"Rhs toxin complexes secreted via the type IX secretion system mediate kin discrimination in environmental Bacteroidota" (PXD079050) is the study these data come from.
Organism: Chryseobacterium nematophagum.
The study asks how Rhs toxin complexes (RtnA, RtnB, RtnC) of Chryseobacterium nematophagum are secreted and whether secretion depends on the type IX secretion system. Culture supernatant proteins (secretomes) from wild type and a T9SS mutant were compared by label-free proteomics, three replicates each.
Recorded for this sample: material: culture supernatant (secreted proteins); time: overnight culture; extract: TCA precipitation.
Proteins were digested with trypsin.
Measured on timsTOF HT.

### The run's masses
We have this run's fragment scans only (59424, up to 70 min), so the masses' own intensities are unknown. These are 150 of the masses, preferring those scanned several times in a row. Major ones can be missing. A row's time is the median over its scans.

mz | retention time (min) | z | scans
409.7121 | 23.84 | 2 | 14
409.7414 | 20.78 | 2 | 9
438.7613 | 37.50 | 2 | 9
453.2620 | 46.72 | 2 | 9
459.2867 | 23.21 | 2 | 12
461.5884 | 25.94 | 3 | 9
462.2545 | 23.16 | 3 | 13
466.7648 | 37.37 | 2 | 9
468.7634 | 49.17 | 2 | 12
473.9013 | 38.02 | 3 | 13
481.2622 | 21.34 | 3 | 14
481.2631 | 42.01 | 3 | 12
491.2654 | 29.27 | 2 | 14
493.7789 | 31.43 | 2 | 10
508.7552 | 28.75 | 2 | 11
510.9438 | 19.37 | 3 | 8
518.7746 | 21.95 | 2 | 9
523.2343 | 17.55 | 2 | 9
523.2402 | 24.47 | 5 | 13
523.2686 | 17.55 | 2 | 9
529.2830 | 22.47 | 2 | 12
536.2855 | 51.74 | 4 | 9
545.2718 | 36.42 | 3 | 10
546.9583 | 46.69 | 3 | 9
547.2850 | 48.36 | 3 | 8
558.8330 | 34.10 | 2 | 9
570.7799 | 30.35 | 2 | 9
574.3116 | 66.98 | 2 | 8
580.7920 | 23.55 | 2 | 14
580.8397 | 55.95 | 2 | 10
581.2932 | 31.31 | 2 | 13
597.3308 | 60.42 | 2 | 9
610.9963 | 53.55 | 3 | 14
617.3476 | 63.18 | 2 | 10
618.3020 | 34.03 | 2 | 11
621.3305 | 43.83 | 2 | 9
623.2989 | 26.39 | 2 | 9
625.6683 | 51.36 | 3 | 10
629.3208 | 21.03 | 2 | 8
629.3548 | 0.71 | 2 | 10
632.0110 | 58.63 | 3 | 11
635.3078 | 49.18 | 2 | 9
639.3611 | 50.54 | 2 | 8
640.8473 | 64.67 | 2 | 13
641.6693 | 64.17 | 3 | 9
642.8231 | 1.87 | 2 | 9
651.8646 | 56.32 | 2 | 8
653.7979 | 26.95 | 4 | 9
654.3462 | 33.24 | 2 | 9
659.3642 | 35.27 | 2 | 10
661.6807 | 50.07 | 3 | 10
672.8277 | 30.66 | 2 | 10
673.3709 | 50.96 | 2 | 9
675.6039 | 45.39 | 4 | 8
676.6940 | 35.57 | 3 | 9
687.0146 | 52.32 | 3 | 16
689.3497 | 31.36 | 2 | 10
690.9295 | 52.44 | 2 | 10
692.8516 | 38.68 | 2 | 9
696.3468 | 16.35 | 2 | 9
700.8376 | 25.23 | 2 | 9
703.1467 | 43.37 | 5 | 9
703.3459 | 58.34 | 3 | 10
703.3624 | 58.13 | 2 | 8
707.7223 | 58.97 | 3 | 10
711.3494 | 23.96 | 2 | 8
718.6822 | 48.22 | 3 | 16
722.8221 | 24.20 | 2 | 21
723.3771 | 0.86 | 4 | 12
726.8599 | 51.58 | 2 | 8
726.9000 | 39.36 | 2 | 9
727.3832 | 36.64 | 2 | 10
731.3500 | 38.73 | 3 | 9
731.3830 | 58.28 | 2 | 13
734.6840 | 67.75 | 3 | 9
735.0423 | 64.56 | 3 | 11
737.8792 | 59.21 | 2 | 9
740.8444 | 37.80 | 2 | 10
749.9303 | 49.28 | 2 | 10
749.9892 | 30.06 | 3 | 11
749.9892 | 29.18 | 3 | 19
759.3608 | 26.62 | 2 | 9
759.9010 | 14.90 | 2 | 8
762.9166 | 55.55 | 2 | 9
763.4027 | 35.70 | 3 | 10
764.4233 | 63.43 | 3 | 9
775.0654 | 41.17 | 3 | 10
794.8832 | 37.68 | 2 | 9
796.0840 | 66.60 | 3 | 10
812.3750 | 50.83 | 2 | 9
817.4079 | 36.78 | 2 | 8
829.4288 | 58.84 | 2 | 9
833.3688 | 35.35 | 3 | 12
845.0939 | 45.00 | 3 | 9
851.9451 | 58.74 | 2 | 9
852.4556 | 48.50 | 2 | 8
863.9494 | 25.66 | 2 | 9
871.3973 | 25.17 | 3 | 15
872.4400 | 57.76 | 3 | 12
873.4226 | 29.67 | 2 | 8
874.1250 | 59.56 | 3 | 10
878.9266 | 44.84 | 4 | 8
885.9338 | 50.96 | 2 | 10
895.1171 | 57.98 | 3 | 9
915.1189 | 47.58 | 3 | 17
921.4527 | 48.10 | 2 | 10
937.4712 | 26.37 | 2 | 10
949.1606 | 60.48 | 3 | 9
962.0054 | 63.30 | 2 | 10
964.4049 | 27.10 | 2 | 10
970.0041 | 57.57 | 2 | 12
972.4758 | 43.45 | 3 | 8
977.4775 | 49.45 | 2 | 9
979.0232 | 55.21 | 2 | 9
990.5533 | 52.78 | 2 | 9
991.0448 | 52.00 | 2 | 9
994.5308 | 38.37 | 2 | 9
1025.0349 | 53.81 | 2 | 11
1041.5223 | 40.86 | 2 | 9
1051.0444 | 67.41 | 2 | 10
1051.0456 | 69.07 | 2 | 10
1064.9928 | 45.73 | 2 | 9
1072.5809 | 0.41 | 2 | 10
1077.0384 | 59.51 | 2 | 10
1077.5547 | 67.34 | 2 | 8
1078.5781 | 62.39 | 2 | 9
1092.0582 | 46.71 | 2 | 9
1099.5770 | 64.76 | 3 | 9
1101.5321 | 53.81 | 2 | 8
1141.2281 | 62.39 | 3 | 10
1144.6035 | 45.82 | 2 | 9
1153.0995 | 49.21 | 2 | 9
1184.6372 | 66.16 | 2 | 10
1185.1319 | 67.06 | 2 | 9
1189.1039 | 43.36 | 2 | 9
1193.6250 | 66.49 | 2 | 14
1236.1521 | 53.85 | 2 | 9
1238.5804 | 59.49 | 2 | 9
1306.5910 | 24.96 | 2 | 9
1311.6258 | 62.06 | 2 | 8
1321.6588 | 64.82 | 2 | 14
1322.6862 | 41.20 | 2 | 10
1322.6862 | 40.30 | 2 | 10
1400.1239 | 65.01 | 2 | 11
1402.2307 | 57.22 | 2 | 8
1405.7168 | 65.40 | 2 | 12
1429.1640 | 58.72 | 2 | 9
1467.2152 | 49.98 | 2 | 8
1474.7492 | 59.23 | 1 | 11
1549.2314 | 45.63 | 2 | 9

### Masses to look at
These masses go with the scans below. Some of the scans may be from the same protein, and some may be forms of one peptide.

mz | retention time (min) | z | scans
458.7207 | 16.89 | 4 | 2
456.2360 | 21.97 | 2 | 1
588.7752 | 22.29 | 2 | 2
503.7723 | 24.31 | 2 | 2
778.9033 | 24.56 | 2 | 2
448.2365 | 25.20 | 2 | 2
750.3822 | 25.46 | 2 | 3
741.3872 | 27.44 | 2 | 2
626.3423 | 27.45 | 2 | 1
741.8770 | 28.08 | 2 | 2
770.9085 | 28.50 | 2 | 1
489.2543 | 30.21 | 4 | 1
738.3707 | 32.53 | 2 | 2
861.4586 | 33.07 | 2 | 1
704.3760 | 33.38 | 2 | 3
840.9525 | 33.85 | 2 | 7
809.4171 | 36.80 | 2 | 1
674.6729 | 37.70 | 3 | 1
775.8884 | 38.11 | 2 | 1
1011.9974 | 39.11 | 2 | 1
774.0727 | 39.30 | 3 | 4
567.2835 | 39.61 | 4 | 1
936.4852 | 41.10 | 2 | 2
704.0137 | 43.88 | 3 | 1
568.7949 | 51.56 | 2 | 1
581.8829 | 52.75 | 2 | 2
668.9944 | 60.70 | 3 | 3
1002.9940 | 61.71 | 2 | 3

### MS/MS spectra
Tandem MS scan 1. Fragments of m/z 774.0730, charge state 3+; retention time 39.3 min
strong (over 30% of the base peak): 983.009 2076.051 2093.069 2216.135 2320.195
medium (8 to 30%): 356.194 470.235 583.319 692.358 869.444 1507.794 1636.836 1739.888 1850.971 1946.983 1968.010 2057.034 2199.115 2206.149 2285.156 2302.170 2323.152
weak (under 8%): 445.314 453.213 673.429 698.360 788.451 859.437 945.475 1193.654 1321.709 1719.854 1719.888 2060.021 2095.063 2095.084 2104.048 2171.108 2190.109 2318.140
Peak annotations: 445.314 [y4], 673.429 [y6 +LD], 788.451 [y7 +D], 1193.654 [y10 +YNK], 1321.709 [y11 +Q], 1507.794 [y12 +W], 1636.836 [y13 +E], 869.444 [y14++ +T], 1850.971 [y15 +I], 983.009 [y16++ +N], 2093.069 [y17 +Q], 698.360 [y17+++], 2206.149 [y18 +L], 356.194 [b3 +NLQ], 470.235 [b4 +N], 583.319 [b5 +I], 1946.983 [y16-H2O], 2076.051 [y17-NH3], 453.213 [b4-NH3], 2320.195 [prec]
Interpretation: NLQNITEWQYNKDLDKIGK
Estimated probability: 0.99
From: M13 family peptidase (D1632_14295, A0A3M7L7M8)

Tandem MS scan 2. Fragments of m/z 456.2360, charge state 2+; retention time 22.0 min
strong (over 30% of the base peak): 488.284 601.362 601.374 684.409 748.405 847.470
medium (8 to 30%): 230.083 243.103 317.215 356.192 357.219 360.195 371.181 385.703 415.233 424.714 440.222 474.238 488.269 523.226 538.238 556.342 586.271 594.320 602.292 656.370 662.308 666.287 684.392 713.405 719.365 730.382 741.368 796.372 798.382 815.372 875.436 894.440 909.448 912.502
Peak annotations: 488.284 [y4], 601.362 [y5 +I], 748.405 [y6 +M[Oxidation]], 538.238 [b4], 666.287 [b5 +Q], 357.219 [y3-NH3], 684.409 [y6-CH4SO], 360.195 [b3-CH4SO], 474.238 [b4-CH4SO], 602.292 [b5-CH4SO], 356.192 [INQ internal]
Interpretation: YM[Oxidation]INQVK
Estimated probability: 0.99
From: M13 family peptidase (D1632_14295, A0A3M7L7M8)

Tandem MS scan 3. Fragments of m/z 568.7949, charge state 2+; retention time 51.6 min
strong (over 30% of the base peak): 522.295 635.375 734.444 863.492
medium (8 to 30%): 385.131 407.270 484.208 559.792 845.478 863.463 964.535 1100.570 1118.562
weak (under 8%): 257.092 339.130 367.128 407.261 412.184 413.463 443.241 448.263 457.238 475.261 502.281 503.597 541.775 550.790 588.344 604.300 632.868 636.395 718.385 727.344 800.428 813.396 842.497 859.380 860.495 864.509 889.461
Peak annotations: 407.261 [y3 +FLK], 522.295 [y4 +D], 635.375 [y5 +L], 734.444 [y6 +V], 863.492 [y7 +E], 964.535 [y8 +T], 845.478 [y7-H2O], 502.281 [y9-H2O++], 385.131 [b4-H2O], 484.208 [b5-H2O], 859.380 [b8-H2O], 559.792 [prec-H2O++]
Interpretation: DGTEVLDFLK
Estimated probability: 0.99
From: Response regulator (D1632_09415, A0A3M7LCU6)

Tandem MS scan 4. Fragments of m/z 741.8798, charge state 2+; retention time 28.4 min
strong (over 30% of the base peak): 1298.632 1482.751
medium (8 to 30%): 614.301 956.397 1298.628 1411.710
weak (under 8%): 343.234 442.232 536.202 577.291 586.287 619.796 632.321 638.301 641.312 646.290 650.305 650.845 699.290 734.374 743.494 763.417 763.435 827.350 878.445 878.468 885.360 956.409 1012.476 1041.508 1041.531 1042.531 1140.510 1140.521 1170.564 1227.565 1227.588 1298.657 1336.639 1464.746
Peak annotations: 343.234 [y3 +PVK], 763.435 [y6 +KYE], 878.468 [y7 +D], 1041.531 [y8 +Y], 1170.564 [y9 +Q[Deamidated]], 1227.588 [y10 +G], 614.301 [y10++], 1298.628 [y11 +A], 1411.710 [y12 +L], 442.232 [b5], 1140.521 [b10], 1336.639 [b12 +PV], 641.312 [y11-NH3++], 1482.751 [prec]
Interpretation: ALAGQ[Deamidated]YDKYEPVK
Estimated probability: 0.99
From: M13 family peptidase (D1632_14295, A0A3M7L7M8)

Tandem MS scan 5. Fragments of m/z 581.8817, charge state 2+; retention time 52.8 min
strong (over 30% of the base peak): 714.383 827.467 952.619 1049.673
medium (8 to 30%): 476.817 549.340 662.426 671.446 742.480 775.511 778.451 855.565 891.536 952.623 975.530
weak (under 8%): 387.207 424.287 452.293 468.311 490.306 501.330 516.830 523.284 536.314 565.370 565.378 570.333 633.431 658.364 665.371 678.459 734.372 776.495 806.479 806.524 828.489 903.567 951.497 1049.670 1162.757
Peak annotations: 671.446 [y6], 742.480 [y7 +A], 855.565 [y8 +L], 952.619 [y9 +P], 476.817 [y9++], 1049.673 [y10 +P], 549.340 [b6], 662.426 [b7 +I], 775.511 [b8 +I], 516.830 [y10-NH3++], 1162.757 [prec], 565.370 [PLAGII internal]
Interpretation: LPPLAGIILQK
Estimated probability: 0.99
From: 1,4-alpha-glucan branching enzyme GlgB (glgB, A0A3M7L6K5)
Probable co-eluting peptide: C[Carbamidomethyl]ILLEVVYR [z=2] - 387.207 [b3], 778.451 [y6], 827.467 [b7], 891.536 [y7]

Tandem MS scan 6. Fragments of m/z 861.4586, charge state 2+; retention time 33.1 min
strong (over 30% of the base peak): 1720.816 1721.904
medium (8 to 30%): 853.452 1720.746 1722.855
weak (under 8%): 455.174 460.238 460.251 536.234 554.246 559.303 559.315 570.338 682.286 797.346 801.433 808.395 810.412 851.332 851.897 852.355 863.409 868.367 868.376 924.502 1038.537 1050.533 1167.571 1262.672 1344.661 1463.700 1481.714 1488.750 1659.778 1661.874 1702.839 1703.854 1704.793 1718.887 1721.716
Peak annotations: 460.238 [y4], 559.303 [y5 +V], 801.433 [y7 +EI], 808.395 [b6], 1050.533 [b8 +LE], 1262.672 [b10 +IV], 1488.750 [b12 +PE], 1721.904 [prec]
Interpretation: WKDYSKLEIVPESK
Estimated probability: 0.90
From: M13 family peptidase (D1632_14295, A0A3M7L7M8)

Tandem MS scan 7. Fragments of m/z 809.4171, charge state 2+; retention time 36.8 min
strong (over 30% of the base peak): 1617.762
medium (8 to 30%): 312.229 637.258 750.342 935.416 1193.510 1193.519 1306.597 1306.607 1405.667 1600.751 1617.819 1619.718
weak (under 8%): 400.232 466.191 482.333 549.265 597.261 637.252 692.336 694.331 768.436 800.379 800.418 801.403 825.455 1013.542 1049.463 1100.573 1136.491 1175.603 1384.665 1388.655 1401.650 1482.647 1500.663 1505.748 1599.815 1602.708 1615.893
Peak annotations: 466.191 [y3 +C[Carbamidomethyl]MR], 637.252 [y5 +GN], 750.342 [y6 +L], 935.416 [y8 +GQ], 1049.463 [y9 +N], 1136.491 [y10 +S], 1193.519 [y11 +G], 597.261 [y11++], 1306.597 [y12 +I], 1405.667 [y13 +V], 312.229 [b3 +IVV], 482.333 [b5 +IG], 1388.655 [y13-NH3], 694.331 [y13-H2O++], 800.418 [prec-H2O++], 1617.819 [prec]
Interpretation: IVVIGSNGQLGNC[Carbamidomethyl]MR
Estimated probability: 0.99
From: dTDP-4-dehydrorhamnose reductase (rfbD, A0A3M7LDA4)

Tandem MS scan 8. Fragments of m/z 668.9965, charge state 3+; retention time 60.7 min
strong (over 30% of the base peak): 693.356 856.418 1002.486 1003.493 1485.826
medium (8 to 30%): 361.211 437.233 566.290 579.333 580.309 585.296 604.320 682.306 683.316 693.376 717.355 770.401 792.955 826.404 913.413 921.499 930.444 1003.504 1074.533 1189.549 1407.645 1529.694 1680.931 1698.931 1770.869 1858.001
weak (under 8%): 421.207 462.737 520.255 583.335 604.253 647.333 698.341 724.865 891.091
Peak annotations: 361.211 [y3 +DVK], 693.356 [y6 +NAF], 856.418 [y7 +Y], 1003.493 [y8 +F], 1074.533 [y9 +A], 1189.549 [y10 +D], 1770.869 [y16], 717.355 [b7], 1002.486 [b10 +VDA], 585.296 [b6-H2O]
Interpretation: SFGPLTNVDAFYNAFDVK
Estimated probability: 0.90
From: M13 family peptidase (D1632_14295, A0A3M7L7M8)

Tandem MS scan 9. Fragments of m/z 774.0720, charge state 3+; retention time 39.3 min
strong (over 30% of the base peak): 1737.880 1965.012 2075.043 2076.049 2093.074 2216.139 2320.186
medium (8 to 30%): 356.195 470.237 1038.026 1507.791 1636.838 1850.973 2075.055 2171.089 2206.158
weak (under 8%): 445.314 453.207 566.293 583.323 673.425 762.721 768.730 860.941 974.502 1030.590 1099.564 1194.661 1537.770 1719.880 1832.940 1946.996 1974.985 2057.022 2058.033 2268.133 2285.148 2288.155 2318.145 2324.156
The same precursor as scan 1 and at about the same time. Recurring here: scan 1's b5, y4, y6, y12, y13, y15, y17 and y18.
Peak annotations: 445.314 [y4], 673.425 [y6 +LD], 1030.590 [y9 +NKD], 1507.791 [y12 +WQY], 1636.838 [y13 +E], 1737.880 [y14 +T], 1850.973 [y15 +I], 1965.012 [y16 +N], 2093.074 [y17 +Q], 2206.158 [y18 +L], 356.195 [b3 +NLQ], 470.237 [b4 +N], 583.323 [b5 +I], 1719.880 [y14-H2O], 860.941 [y14-NH3++], 1946.996 [y16-H2O], 974.502 [y16-NH3++], 2075.055 [y17-H2O], 2076.049 [y17-NH3], 1038.026 [y17-H2O++], 453.207 [b4-NH3], 566.293 [b5-NH3], 2320.186 [prec]
Interpretation: NLQNITEWQYNKDLDKIGK
Estimated probability: 0.99
From: M13 family peptidase (D1632_14295, A0A3M7L7M8)

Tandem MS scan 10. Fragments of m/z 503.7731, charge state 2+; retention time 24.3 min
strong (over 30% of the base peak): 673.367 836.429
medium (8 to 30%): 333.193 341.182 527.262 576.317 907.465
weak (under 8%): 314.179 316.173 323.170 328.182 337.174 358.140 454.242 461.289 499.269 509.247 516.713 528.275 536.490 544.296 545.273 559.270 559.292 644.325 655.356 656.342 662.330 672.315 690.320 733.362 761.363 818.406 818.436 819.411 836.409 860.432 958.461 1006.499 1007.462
Peak annotations: 333.193 [y2 +WK], 461.289 [y3 +K], 576.317 [y4 +D], 673.367 [y5 +P], 836.429 [y6 +Y], 907.465 [y7 +A], 454.242 [y7++], 860.432 [b7], 559.292 [y4-NH3], 655.356 [y5-H2O], 328.182 [y5-H2O++], 819.411 [y6-NH3], 656.342 [b6-H2O], 341.182 [PDK internal], 527.262 [PDKW internal]
Interpretation: VAYPDKWK
Estimated probability: 0.99
From: M13 family peptidase (D1632_14295, A0A3M7L7M8)

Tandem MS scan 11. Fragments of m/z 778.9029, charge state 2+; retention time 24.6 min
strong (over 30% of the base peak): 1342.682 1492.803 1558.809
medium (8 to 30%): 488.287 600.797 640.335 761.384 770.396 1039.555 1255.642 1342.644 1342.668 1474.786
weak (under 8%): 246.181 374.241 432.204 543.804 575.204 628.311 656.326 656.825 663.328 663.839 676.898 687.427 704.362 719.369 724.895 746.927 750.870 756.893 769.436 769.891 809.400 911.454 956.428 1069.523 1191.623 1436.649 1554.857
Peak annotations: 246.181 [y2 +VK], 374.241 [y3 +Q], 488.287 [y4 +N], 911.454 [y7 +YM[Oxidation]I], 1039.555 [y8 +K], 1255.642 [y10 +SE], 628.311 [y10++], 1342.668 [y11 +S], 809.400 [b7], 956.428 [b8 +M[Oxidation]], 1069.523 [b9 +I], 656.326 [b11++ +NQ], 663.328 [y11-NH3++], 719.369 [y12-H2O++], 769.891 [prec-H2O++], 770.396 [prec-NH3++], 656.825 [b11++ isotope]
Interpretation: TLSSEKYM[Oxidation]INQVK
Estimated probability: 0.99
From: M13 family peptidase (D1632_14295, A0A3M7L7M8)

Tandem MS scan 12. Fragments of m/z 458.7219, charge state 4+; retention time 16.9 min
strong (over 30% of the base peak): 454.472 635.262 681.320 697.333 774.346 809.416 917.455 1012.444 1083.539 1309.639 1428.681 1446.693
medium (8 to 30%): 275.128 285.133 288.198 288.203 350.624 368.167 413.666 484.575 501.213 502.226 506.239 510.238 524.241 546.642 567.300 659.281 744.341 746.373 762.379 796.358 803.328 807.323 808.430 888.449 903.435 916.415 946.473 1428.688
Peak annotations: 288.203 [y2 +LR], 681.320 [y5 +DYD], 809.416 [y6 +K], 946.473 [y7 +H], 1083.539 [y8 +H], 1309.639 [y10 +PE], 1446.693 [y11 +H], 1428.681 [y11-H2O], 368.167 [b3-H2O], 454.472 [prec-NH3++++], 744.341 [PEHHKD internal]
Interpretation: TFHHPEHHKDYDLR
Estimated probability: 0.99
From: Putative metal-dependent hydrolase (D1632_11125, A0A3M7LBI7)

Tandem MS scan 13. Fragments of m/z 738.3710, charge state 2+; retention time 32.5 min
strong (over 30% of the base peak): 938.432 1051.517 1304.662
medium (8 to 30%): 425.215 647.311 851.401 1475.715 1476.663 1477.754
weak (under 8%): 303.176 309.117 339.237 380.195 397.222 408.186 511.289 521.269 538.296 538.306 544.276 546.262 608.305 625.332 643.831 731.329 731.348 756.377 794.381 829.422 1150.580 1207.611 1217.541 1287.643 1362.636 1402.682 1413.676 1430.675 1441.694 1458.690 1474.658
Peak annotations: 303.176 [y2 +QR], 546.262 [y4 +QD], 647.311 [y5 +T], 794.381 [y6 +F], 851.401 [y7 +G], 938.432 [y8 +S], 1051.517 [y9 +I], 1150.580 [y10 +V], 1207.611 [y11 +G], 1304.662 [y12 +P], 425.215 [b5], 538.296 [b6 +I], 625.332 [b7 +S], 829.422 [b9 +GF], 1287.643 [y12-NH3], 643.831 [y12-H2O++], 309.117 [b4-NH3], 408.186 [b5-NH3], 521.269 [b6-NH3], 608.305 [b7-NH3], 397.222 [a5], 1475.715 [prec], 511.289 [PGVISG internal]
Interpretation: GNPGVISGFTQDQR
Estimated probability: 0.99
From: M13 family peptidase (D1632_14295, A0A3M7L7M8)

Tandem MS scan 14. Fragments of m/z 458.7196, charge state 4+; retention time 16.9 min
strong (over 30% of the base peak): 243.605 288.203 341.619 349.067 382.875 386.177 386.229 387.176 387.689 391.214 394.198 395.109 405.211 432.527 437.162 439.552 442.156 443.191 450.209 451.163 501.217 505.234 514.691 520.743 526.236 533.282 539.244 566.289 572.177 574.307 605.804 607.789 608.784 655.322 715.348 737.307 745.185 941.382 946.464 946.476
Peak annotations: 288.203 [y2 +LR], 566.289 [y4 +YD], 405.211 [y6++ +KD], 946.476 [y7 +H], 655.322 [y10++ +PEH], 386.177 [b3 +TFH], 715.348 [y11-NH3++], 505.234 [b4-H2O], 501.217 [HHPE internal]
Interpretation: TFHHPEHHKDYDLR
Estimated probability: 0.90
From: Putative metal-dependent hydrolase (D1632_11125, A0A3M7LBI7)

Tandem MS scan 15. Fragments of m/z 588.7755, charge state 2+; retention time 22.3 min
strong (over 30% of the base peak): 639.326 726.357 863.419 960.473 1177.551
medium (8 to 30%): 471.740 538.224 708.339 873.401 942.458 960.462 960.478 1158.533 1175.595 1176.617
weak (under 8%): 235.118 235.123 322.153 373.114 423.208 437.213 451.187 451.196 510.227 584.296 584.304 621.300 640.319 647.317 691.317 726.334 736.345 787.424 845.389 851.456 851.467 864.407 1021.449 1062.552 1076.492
Peak annotations: 639.326 [y5], 726.357 [y6 +S], 863.419 [y7 +H], 960.473 [y8 +P], 451.196 [b4], 538.224 [b5 +S], 423.208 [y7-H2O++], 942.458 [y8-H2O], 471.740 [y8-H2O++], 235.118 [PH internal], 322.153 [PHS internal]
Interpretation: TDPHSPGYFR
Estimated probability: 0.90
From: M13 family peptidase (D1632_14295, A0A3M7L7M8)

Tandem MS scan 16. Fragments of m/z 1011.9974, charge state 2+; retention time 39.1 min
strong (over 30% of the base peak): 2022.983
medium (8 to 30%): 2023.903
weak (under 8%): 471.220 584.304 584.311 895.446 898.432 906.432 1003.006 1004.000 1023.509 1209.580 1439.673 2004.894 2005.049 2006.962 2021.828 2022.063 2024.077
Peak annotations: 895.446 [y7], 1023.509 [y8 +Q], 1209.580 [y9 +W], 1439.673 [y11 +TE], 898.432 [y14++ +Q[Deamidated]NI], 471.220 [b4], 584.304 [b5 +I], 1003.006 [prec-H2O++], 2022.983 [prec]
Interpretation: NLQ[Deamidated]NITEWQYNKDLDK
Estimated probability: 0.50
Other candidates: NLQN[Deamidated]ITEWQYNKDLDK 0.35; N[Deamidated]LQNITEWQYNKDLDK 0.05
Too few site-determining ions to place the modification firmly.
From: M13 family peptidase (D1632_14295, A0A3M7L7M8)

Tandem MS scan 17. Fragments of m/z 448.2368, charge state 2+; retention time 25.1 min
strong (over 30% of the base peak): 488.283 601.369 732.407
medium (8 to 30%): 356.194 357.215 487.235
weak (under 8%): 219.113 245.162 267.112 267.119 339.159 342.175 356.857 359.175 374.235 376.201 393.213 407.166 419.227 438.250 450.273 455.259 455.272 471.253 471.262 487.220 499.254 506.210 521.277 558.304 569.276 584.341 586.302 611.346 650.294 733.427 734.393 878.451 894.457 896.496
Relative to scan 2, the neutral mass is about 16.00 Da lighter. The peaks in common include that scan's y4 and y5. Moved by the same mass: scan 2's b5 to 650.294, y6 to 732.407.
Peak annotations: 374.235 [y3 +QVK], 488.283 [y4 +N], 601.369 [y5 +I], 732.407 [y6 +M], 650.294 [b5], 357.215 [y3-NH3], 471.253 [y4-NH3], 584.341 [y5-NH3], 267.119 [a2], 342.175 [NQV internal], 356.194 [INQ internal], 359.175 [MIN internal], 455.259 [INQV internal], 487.235 [MINQ internal]
Interpretation: YMINQVK
Estimated probability: 0.99
From: M13 family peptidase (D1632_14295, A0A3M7L7M8)

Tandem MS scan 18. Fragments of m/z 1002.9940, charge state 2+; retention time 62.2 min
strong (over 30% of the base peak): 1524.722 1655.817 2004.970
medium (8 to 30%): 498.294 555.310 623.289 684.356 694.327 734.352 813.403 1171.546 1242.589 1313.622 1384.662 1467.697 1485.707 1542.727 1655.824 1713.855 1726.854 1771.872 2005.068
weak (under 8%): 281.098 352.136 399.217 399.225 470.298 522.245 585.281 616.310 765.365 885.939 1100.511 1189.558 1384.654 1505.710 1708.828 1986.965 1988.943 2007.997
Peak annotations: 1189.558 [y10], 1713.855 [y15], 885.939 [y16++ +G], 1171.546 [y10-H2O], 1384.654 [y12-H2O], 1485.707 [y13-H2O], 2004.970 [prec]
Interpretation: SFGPLTNVDAFYNAFDVK
Estimated probability: 0.60
From: M13 family peptidase (D1632_14295, A0A3M7L7M8), if the peptide is right

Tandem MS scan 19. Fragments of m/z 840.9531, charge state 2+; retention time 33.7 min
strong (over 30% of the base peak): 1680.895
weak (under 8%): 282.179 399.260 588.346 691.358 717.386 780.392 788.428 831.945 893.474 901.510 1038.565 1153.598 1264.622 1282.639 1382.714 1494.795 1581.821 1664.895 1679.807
Peak annotations: nothing assigned
Interpretation: no peptide assigned

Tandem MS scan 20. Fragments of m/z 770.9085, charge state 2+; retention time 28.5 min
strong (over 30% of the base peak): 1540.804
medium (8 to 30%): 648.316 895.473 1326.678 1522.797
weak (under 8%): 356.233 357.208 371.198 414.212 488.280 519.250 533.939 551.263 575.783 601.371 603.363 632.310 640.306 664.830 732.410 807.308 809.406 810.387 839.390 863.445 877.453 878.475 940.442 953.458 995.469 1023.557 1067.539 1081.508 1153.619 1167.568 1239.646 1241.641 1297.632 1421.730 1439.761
Compared with scan 11, the neutral mass is about 15.99 Da lighter. Shared peaks include scan 11's b7 and y4. Moved by the same mass, divided by the ion's charge: that scan's b8 to 940.442, b11++ to 648.316, y7 to 895.473, y8 to 1023.557, y10 to 1239.646.
Peak annotations: 488.280 [y4], 601.371 [y5 +I], 732.410 [y6 +M], 895.473 [y7 +Y], 1023.557 [y8 +K], 1239.646 [y10 +SE], 1326.678 [y11 +S], 1439.761 [y12 +L], 809.406 [b7], 940.442 [b8 +M], 1167.568 [b10 +IN], 648.316 [b11++ +Q], 356.233 [y3-H2O], 357.208 [y3-NH3], 1421.730 [y12-H2O], 371.198 [b4-H2O], 575.783 [b10-NH3++], 1540.804 [prec]
Interpretation: TLSSEKYMINQVK
Estimated probability: 0.99
From: M13 family peptidase (D1632_14295, A0A3M7L7M8)

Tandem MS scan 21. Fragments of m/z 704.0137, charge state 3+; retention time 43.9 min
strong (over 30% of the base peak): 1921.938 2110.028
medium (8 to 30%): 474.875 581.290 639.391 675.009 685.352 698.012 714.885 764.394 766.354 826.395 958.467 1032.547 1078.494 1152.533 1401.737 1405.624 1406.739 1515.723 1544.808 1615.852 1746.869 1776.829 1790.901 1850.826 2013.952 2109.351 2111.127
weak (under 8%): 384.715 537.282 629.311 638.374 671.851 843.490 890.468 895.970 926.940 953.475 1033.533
Peak annotations: 639.391 [y5], 1032.547 [y8 +ETY], 581.290 [y9++ +E], 1790.901 [y14], 895.970 [y14++], 1921.938 [y15 +M], 1078.494 [b9], 1850.826 [b15], 629.311 [y10-NH3++], 698.012 [prec-H2O+++], 2110.028 [prec]
Interpretation: STMC[Carbamidomethyl]LDKIEETYHIELK
Estimated probability: 0.90
From: dTDP-4-dehydrorhamnose reductase (rfbD, A0A3M7LDA4)

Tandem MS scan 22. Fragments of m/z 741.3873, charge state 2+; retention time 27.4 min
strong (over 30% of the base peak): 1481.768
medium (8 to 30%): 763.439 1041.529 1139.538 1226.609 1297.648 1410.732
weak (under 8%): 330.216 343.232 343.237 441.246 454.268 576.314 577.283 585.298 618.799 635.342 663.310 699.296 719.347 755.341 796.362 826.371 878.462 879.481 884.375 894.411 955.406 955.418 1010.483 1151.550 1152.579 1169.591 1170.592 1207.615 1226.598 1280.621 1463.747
Against scan 4, this peptide measures about 0.99 Da lighter. The peaks in common include scan 4's y3, y6, y7 and y8. Moved by the same mass: scan 4's b5 to 441.246, b10 to 1139.538, y9 to 1169.591, y10 to 1226.609, y11 to 1297.648.
Peak annotations: 343.232 [y3 +PVK], 635.342 [y5 +YE], 763.439 [y6 +K], 878.462 [y7 +D], 1041.529 [y8 +Y], 1169.591 [y9 +Q], 585.298 [y9++], 1226.609 [y10 +G], 1297.648 [y11 +A], 1410.732 [y12 +L], 441.246 [b5], 719.347 [b7 +YD], 1139.538 [b10 +KYE], 618.799 [b11++ +P], 454.268 [y4-H2O], 1280.621 [y11-NH3], 1481.768 [prec]
Interpretation: ALAGQYDKYEPVK
Estimated probability: 0.99
From: M13 family peptidase (D1632_14295, A0A3M7L7M8)

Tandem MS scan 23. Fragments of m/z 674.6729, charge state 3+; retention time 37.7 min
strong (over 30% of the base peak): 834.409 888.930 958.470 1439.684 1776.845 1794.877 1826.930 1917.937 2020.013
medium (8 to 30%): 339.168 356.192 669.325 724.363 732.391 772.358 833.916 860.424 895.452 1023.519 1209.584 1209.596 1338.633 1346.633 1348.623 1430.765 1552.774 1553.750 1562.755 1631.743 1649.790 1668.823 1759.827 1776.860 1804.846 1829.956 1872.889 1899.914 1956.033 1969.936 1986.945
Against scan 9, the neutral mass is about 298.20 Da lighter. The peaks in common include that scan's b3. Shifted by that mass: scan 9's y9 to 732.391 (y6 here), y12 to 1209.584 (y9 here), y13 to 1338.633 (y10 here), y14 to 1439.684 (y11 here), y15 to 1552.774 (y12 here).
Peak annotations: 732.391 [y6], 895.452 [y7 +Y], 1023.519 [y8 +Q], 1209.584 [y9 +W], 1338.633 [y10 +E], 1439.684 [y11 +T], 1552.774 [y12 +I], 833.916 [y13++ +N], 1794.877 [y14 +Q], 356.192 [b3 +NLQ], 1649.790 [y13-NH3], 1776.860 [y14-H2O], 888.930 [y14-H2O++], 339.168 [b3-NH3]
Interpretation: NLQNITEWQYNKDLDK
Estimated probability: 0.99
From: M13 family peptidase (D1632_14295, A0A3M7L7M8)

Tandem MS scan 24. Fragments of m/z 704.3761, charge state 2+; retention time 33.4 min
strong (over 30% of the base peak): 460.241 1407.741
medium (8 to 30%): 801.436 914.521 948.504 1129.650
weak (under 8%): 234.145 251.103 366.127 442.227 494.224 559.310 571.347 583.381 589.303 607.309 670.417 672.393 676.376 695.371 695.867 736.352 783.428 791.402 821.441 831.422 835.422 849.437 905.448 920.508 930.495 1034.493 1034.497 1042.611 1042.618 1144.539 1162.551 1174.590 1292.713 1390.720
Relative to scan 6, this peptide measures about 314.17 Da lighter. Recurring here: scan 6's y4, y5 and y7. Moved by the same mass: that scan's b6 to 494.224 (b4 here), b8 to 736.352 (b6 here), b10 to 948.504 (b8 here), b12 to 1174.590 (b10 here).
Peak annotations: 234.145 [y2 +SK], 460.241 [y4 +PE], 559.310 [y5 +V], 672.393 [y6 +I], 801.436 [y7 +E], 914.521 [y8 +L], 1042.611 [y9 +K], 1129.650 [y10 +S], 1292.713 [y11 +Y], 366.127 [b3 +DYS], 494.224 [b4 +K], 607.309 [b5 +L], 736.352 [b6 +E], 849.437 [b7 +I], 948.504 [b8 +V], 1174.590 [b10 +PE], 442.227 [y4-H2O], 783.428 [y7-H2O], 589.303 [b5-H2O], 831.422 [b7-H2O], 930.495 [b8-H2O], 251.103 [a2], 821.441 [a7], 920.508 [a8], 695.371 [prec-H2O++], 1407.741 [prec]
Interpretation: DYSKLEIVPESK
Estimated probability: 0.99
From: M13 family peptidase (D1632_14295, A0A3M7L7M8)

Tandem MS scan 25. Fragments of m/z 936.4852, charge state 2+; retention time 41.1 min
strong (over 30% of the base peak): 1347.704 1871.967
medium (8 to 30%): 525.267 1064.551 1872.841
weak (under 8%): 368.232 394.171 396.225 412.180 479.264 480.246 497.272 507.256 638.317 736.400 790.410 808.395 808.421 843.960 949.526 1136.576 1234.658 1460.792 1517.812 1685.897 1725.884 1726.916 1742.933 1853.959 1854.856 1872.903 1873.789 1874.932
Peak annotations: nothing assigned
Interpretation: unknown

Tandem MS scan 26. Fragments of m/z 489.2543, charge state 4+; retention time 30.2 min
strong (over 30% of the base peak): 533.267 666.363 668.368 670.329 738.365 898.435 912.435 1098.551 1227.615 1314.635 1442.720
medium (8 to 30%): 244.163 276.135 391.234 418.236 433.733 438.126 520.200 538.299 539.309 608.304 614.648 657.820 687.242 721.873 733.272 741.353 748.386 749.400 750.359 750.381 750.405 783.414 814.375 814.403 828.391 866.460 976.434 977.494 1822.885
Peak annotations: 418.236 [y4], 533.267 [y5 +D], 670.329 [y6 +H], 783.414 [y7 +I], 898.435 [y8 +D], 1098.551 [y10 +SI], 1227.615 [y11 +E], 1314.635 [y12 +S], 657.820 [y12++], 1442.720 [y13 +K], 721.873 [y13++], 1822.885 [y17-H2O], 912.435 [y17-NH3++]
Interpretation: LGNNLKSESIDIHDVSGR
Estimated probability: 0.99
From: T9SS C-terminal target domain-containing protein (D1632_14900, A0A3M7L9F9)

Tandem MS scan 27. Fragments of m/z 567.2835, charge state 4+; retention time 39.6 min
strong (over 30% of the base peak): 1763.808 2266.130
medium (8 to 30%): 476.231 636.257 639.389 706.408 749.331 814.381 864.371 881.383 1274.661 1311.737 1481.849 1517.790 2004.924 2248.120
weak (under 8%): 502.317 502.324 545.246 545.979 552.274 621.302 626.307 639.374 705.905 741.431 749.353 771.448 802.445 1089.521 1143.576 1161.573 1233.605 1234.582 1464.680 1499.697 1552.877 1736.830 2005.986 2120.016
Peak annotations: 502.324 [y4], 639.389 [y5 +H], 802.445 [y6 +Y], 1161.573 [y9 +EET], 1274.661 [y10 +I], 1517.790 [y12 +DK], 476.231 [b4], 636.257 [b5 +C[Carbamidomethyl]], 749.353 [b6 +L], 864.371 [b7 +D], 1234.582 [b10 +KIE], 1464.680 [b12 +ET], 814.381 [b13++ +Y], 2120.016 [b17], 1143.576 [y9-H2O], 2005.986 [y16-NH3], 2266.130 [prec]
Interpretation: RSTMC[Carbamidomethyl]LDKIEETYHIELK
Estimated probability: 0.99
From: dTDP-4-dehydrorhamnose reductase (rfbD, A0A3M7LDA4)

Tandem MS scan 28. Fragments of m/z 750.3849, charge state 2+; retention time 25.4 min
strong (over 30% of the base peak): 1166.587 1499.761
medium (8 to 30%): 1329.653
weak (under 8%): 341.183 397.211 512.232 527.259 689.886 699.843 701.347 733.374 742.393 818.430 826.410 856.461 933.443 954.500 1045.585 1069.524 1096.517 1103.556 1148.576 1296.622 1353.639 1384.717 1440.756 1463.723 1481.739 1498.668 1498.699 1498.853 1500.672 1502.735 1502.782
Compared with scan 10, this peptide measures about 493.22 Da heavier. Moved by the same mass: scan 10's b7 to 1353.639 (b11 here), y2 to 826.410 (y6 here), y3 to 954.500 (y7 here), y4 to 1069.524 (y8 here), y5 to 1166.587 (y9 here).
Peak annotations: 397.211 [y3 +YSK], 512.232 [y4 +D], 826.410 [y6 +WK], 954.500 [y7 +K], 1069.524 [y8 +D], 1166.587 [y9 +P], 1329.653 [y10 +Y], 1103.556 [b9], 1353.639 [b11 +YS], 1148.576 [y9-H2O], 1499.761 [prec], 341.183 [PDK internal], 527.259 [PDKW internal]
Interpretation: VAYPDKWKDYSK
Estimated probability: 0.99
From: M13 family peptidase (D1632_14295, A0A3M7L7M8)

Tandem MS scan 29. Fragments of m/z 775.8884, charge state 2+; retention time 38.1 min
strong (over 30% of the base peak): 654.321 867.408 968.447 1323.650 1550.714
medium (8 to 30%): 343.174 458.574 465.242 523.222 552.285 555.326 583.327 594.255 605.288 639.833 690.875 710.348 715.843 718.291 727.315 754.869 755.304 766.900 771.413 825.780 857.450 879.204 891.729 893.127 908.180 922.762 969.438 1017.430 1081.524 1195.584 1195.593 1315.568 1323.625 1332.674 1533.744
Relative to scan 23, the neutral mass is about 471.23 Da lighter. Shifted by that mass: that scan's y8 to 552.285 (y4 here), y10 to 867.408 (y6 here), y11 to 968.447 (y7 here), y12 to 1081.524 (y8 here), y14 to 1323.625 (y10 here).
Peak annotations: 552.285 [y4], 867.408 [y6 +EW], 968.447 [y7 +T], 1081.524 [y8 +I], 1195.584 [y9 +N], 1323.625 [y10 +Q], 583.327 [b5], 710.348 [y11-NH3++], 555.326 [a5]
Interpretation: NLQNITEWQYNK
Estimated probability: 0.99
From: M13 family peptidase (D1632_14295, A0A3M7L7M8)

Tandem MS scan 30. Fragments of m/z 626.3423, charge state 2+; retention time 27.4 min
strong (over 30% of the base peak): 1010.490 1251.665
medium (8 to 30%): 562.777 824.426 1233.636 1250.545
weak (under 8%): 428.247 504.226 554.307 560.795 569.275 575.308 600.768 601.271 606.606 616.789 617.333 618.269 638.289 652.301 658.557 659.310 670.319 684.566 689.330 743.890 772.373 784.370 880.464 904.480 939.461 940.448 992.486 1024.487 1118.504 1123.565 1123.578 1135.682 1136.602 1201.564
Peak annotations: 824.426 [y7], 939.461 [y8 +D], 1010.490 [y9 +A], 1123.578 [y10 +I], 428.247 [b4], 575.308 [b5 +F], 992.486 [y9-H2O], 617.333 [prec-H2O++], 1251.665 [prec]
Interpretation: KIADFTNSSIR
Estimated probability: 0.99
From: dTDP-4-dehydrorhamnose reductase (rfbD, A0A3M7LDA4)

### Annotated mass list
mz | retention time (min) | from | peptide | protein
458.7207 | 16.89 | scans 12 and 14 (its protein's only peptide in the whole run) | TFHHPEHHKDYDLR | Putative metal-dependent hydrolase (A0A3M7LBI7) (rests on one peptide)
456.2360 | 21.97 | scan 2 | YM[Oxidation]INQVK | M13 family peptidase (A0A3M7L7M8)
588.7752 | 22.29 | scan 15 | TDPHSPGYFR | M13 family peptidase (A0A3M7L7M8)
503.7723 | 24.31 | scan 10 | VAYPDKWK | M13 family peptidase (A0A3M7L7M8)
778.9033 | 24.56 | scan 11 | TLSSEKYM[Oxidation]INQVK | M13 family peptidase (A0A3M7L7M8)
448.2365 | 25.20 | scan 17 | YMINQVK | M13 family peptidase (A0A3M7L7M8)
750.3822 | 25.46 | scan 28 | VAYPDKWKDYSK | M13 family peptidase (A0A3M7L7M8)
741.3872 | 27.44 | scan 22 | ALAGQYDKYEPVK | M13 family peptidase (A0A3M7L7M8)
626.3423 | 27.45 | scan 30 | KIADFTNSSIR | rfbD
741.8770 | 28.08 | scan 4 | ALAGQ[Deamidated]YDKYEPVK | M13 family peptidase (A0A3M7L7M8)
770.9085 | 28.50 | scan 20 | TLSSEKYMINQVK | M13 family peptidase (A0A3M7L7M8)
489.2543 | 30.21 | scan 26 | LGNNLKSESIDIHDVSGR | T9SS C-terminal target domain-containing protein (A0A3M7L9F9)
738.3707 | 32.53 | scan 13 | GNPGVISGFTQDQR | M13 family peptidase (A0A3M7L7M8)
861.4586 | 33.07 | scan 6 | WKDYSKLEIVPESK | M13 family peptidase (A0A3M7L7M8)
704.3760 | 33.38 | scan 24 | DYSKLEIVPESK | M13 family peptidase (A0A3M7L7M8)
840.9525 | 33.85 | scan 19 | unlabelled | -
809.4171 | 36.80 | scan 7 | IVVIGSNGQLGNC[Carbamidomethyl]MR | rfbD
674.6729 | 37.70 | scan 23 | NLQNITEWQYNKDLDK | M13 family peptidase (A0A3M7L7M8)
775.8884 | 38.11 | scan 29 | NLQNITEWQYNK | M13 family peptidase (A0A3M7L7M8)
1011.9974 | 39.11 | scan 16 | NLQ[Deamidated]NITEWQYNKDLDK (site uncertain) | M13 family peptidase (A0A3M7L7M8)
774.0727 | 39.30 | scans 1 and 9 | NLQNITEWQYNKDLDKIGK | M13 family peptidase (A0A3M7L7M8)
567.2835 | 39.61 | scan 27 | RSTMC[Carbamidomethyl]LDKIEETYHIELK | rfbD
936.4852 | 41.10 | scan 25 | unlabelled | -
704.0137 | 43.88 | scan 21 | STMC[Carbamidomethyl]LDKIEETYHIELK | rfbD
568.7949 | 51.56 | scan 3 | DGTEVLDFLK | Response regulator (A0A3M7LCU6)
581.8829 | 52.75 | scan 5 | LPPLAGIILQK | glgB
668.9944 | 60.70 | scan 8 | SFGPLTNVDAFYNAFDVK | M13 family peptidase (A0A3M7L7M8)
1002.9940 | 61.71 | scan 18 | SFGPLTNVDAFYNAFDVK (uncertain) | M13 family peptidase (A0A3M7L7M8), if the peptide is right

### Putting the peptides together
- Scans 1, 2, 4, 6, 8, 9, 10, 11, 13, 15, 16, 17, 20, 22, 23, 24, 28 and 29: 13 peptides of M13 family peptidase (D1632_14295, A0A3M7L7M8). These scans cover residues 421-440, 447-465, 558-570, 605-618 and 629-669 of its 685 residues. Scan 18 may belong here too.
- Scans 7, 21, 27 and 30: 4 peptides of dTDP-4-dehydrorhamnose reductase (rfbD, A0A3M7LDA4). These scans cover residues 4-18, 226-236 and 254-271 of its 286 residues.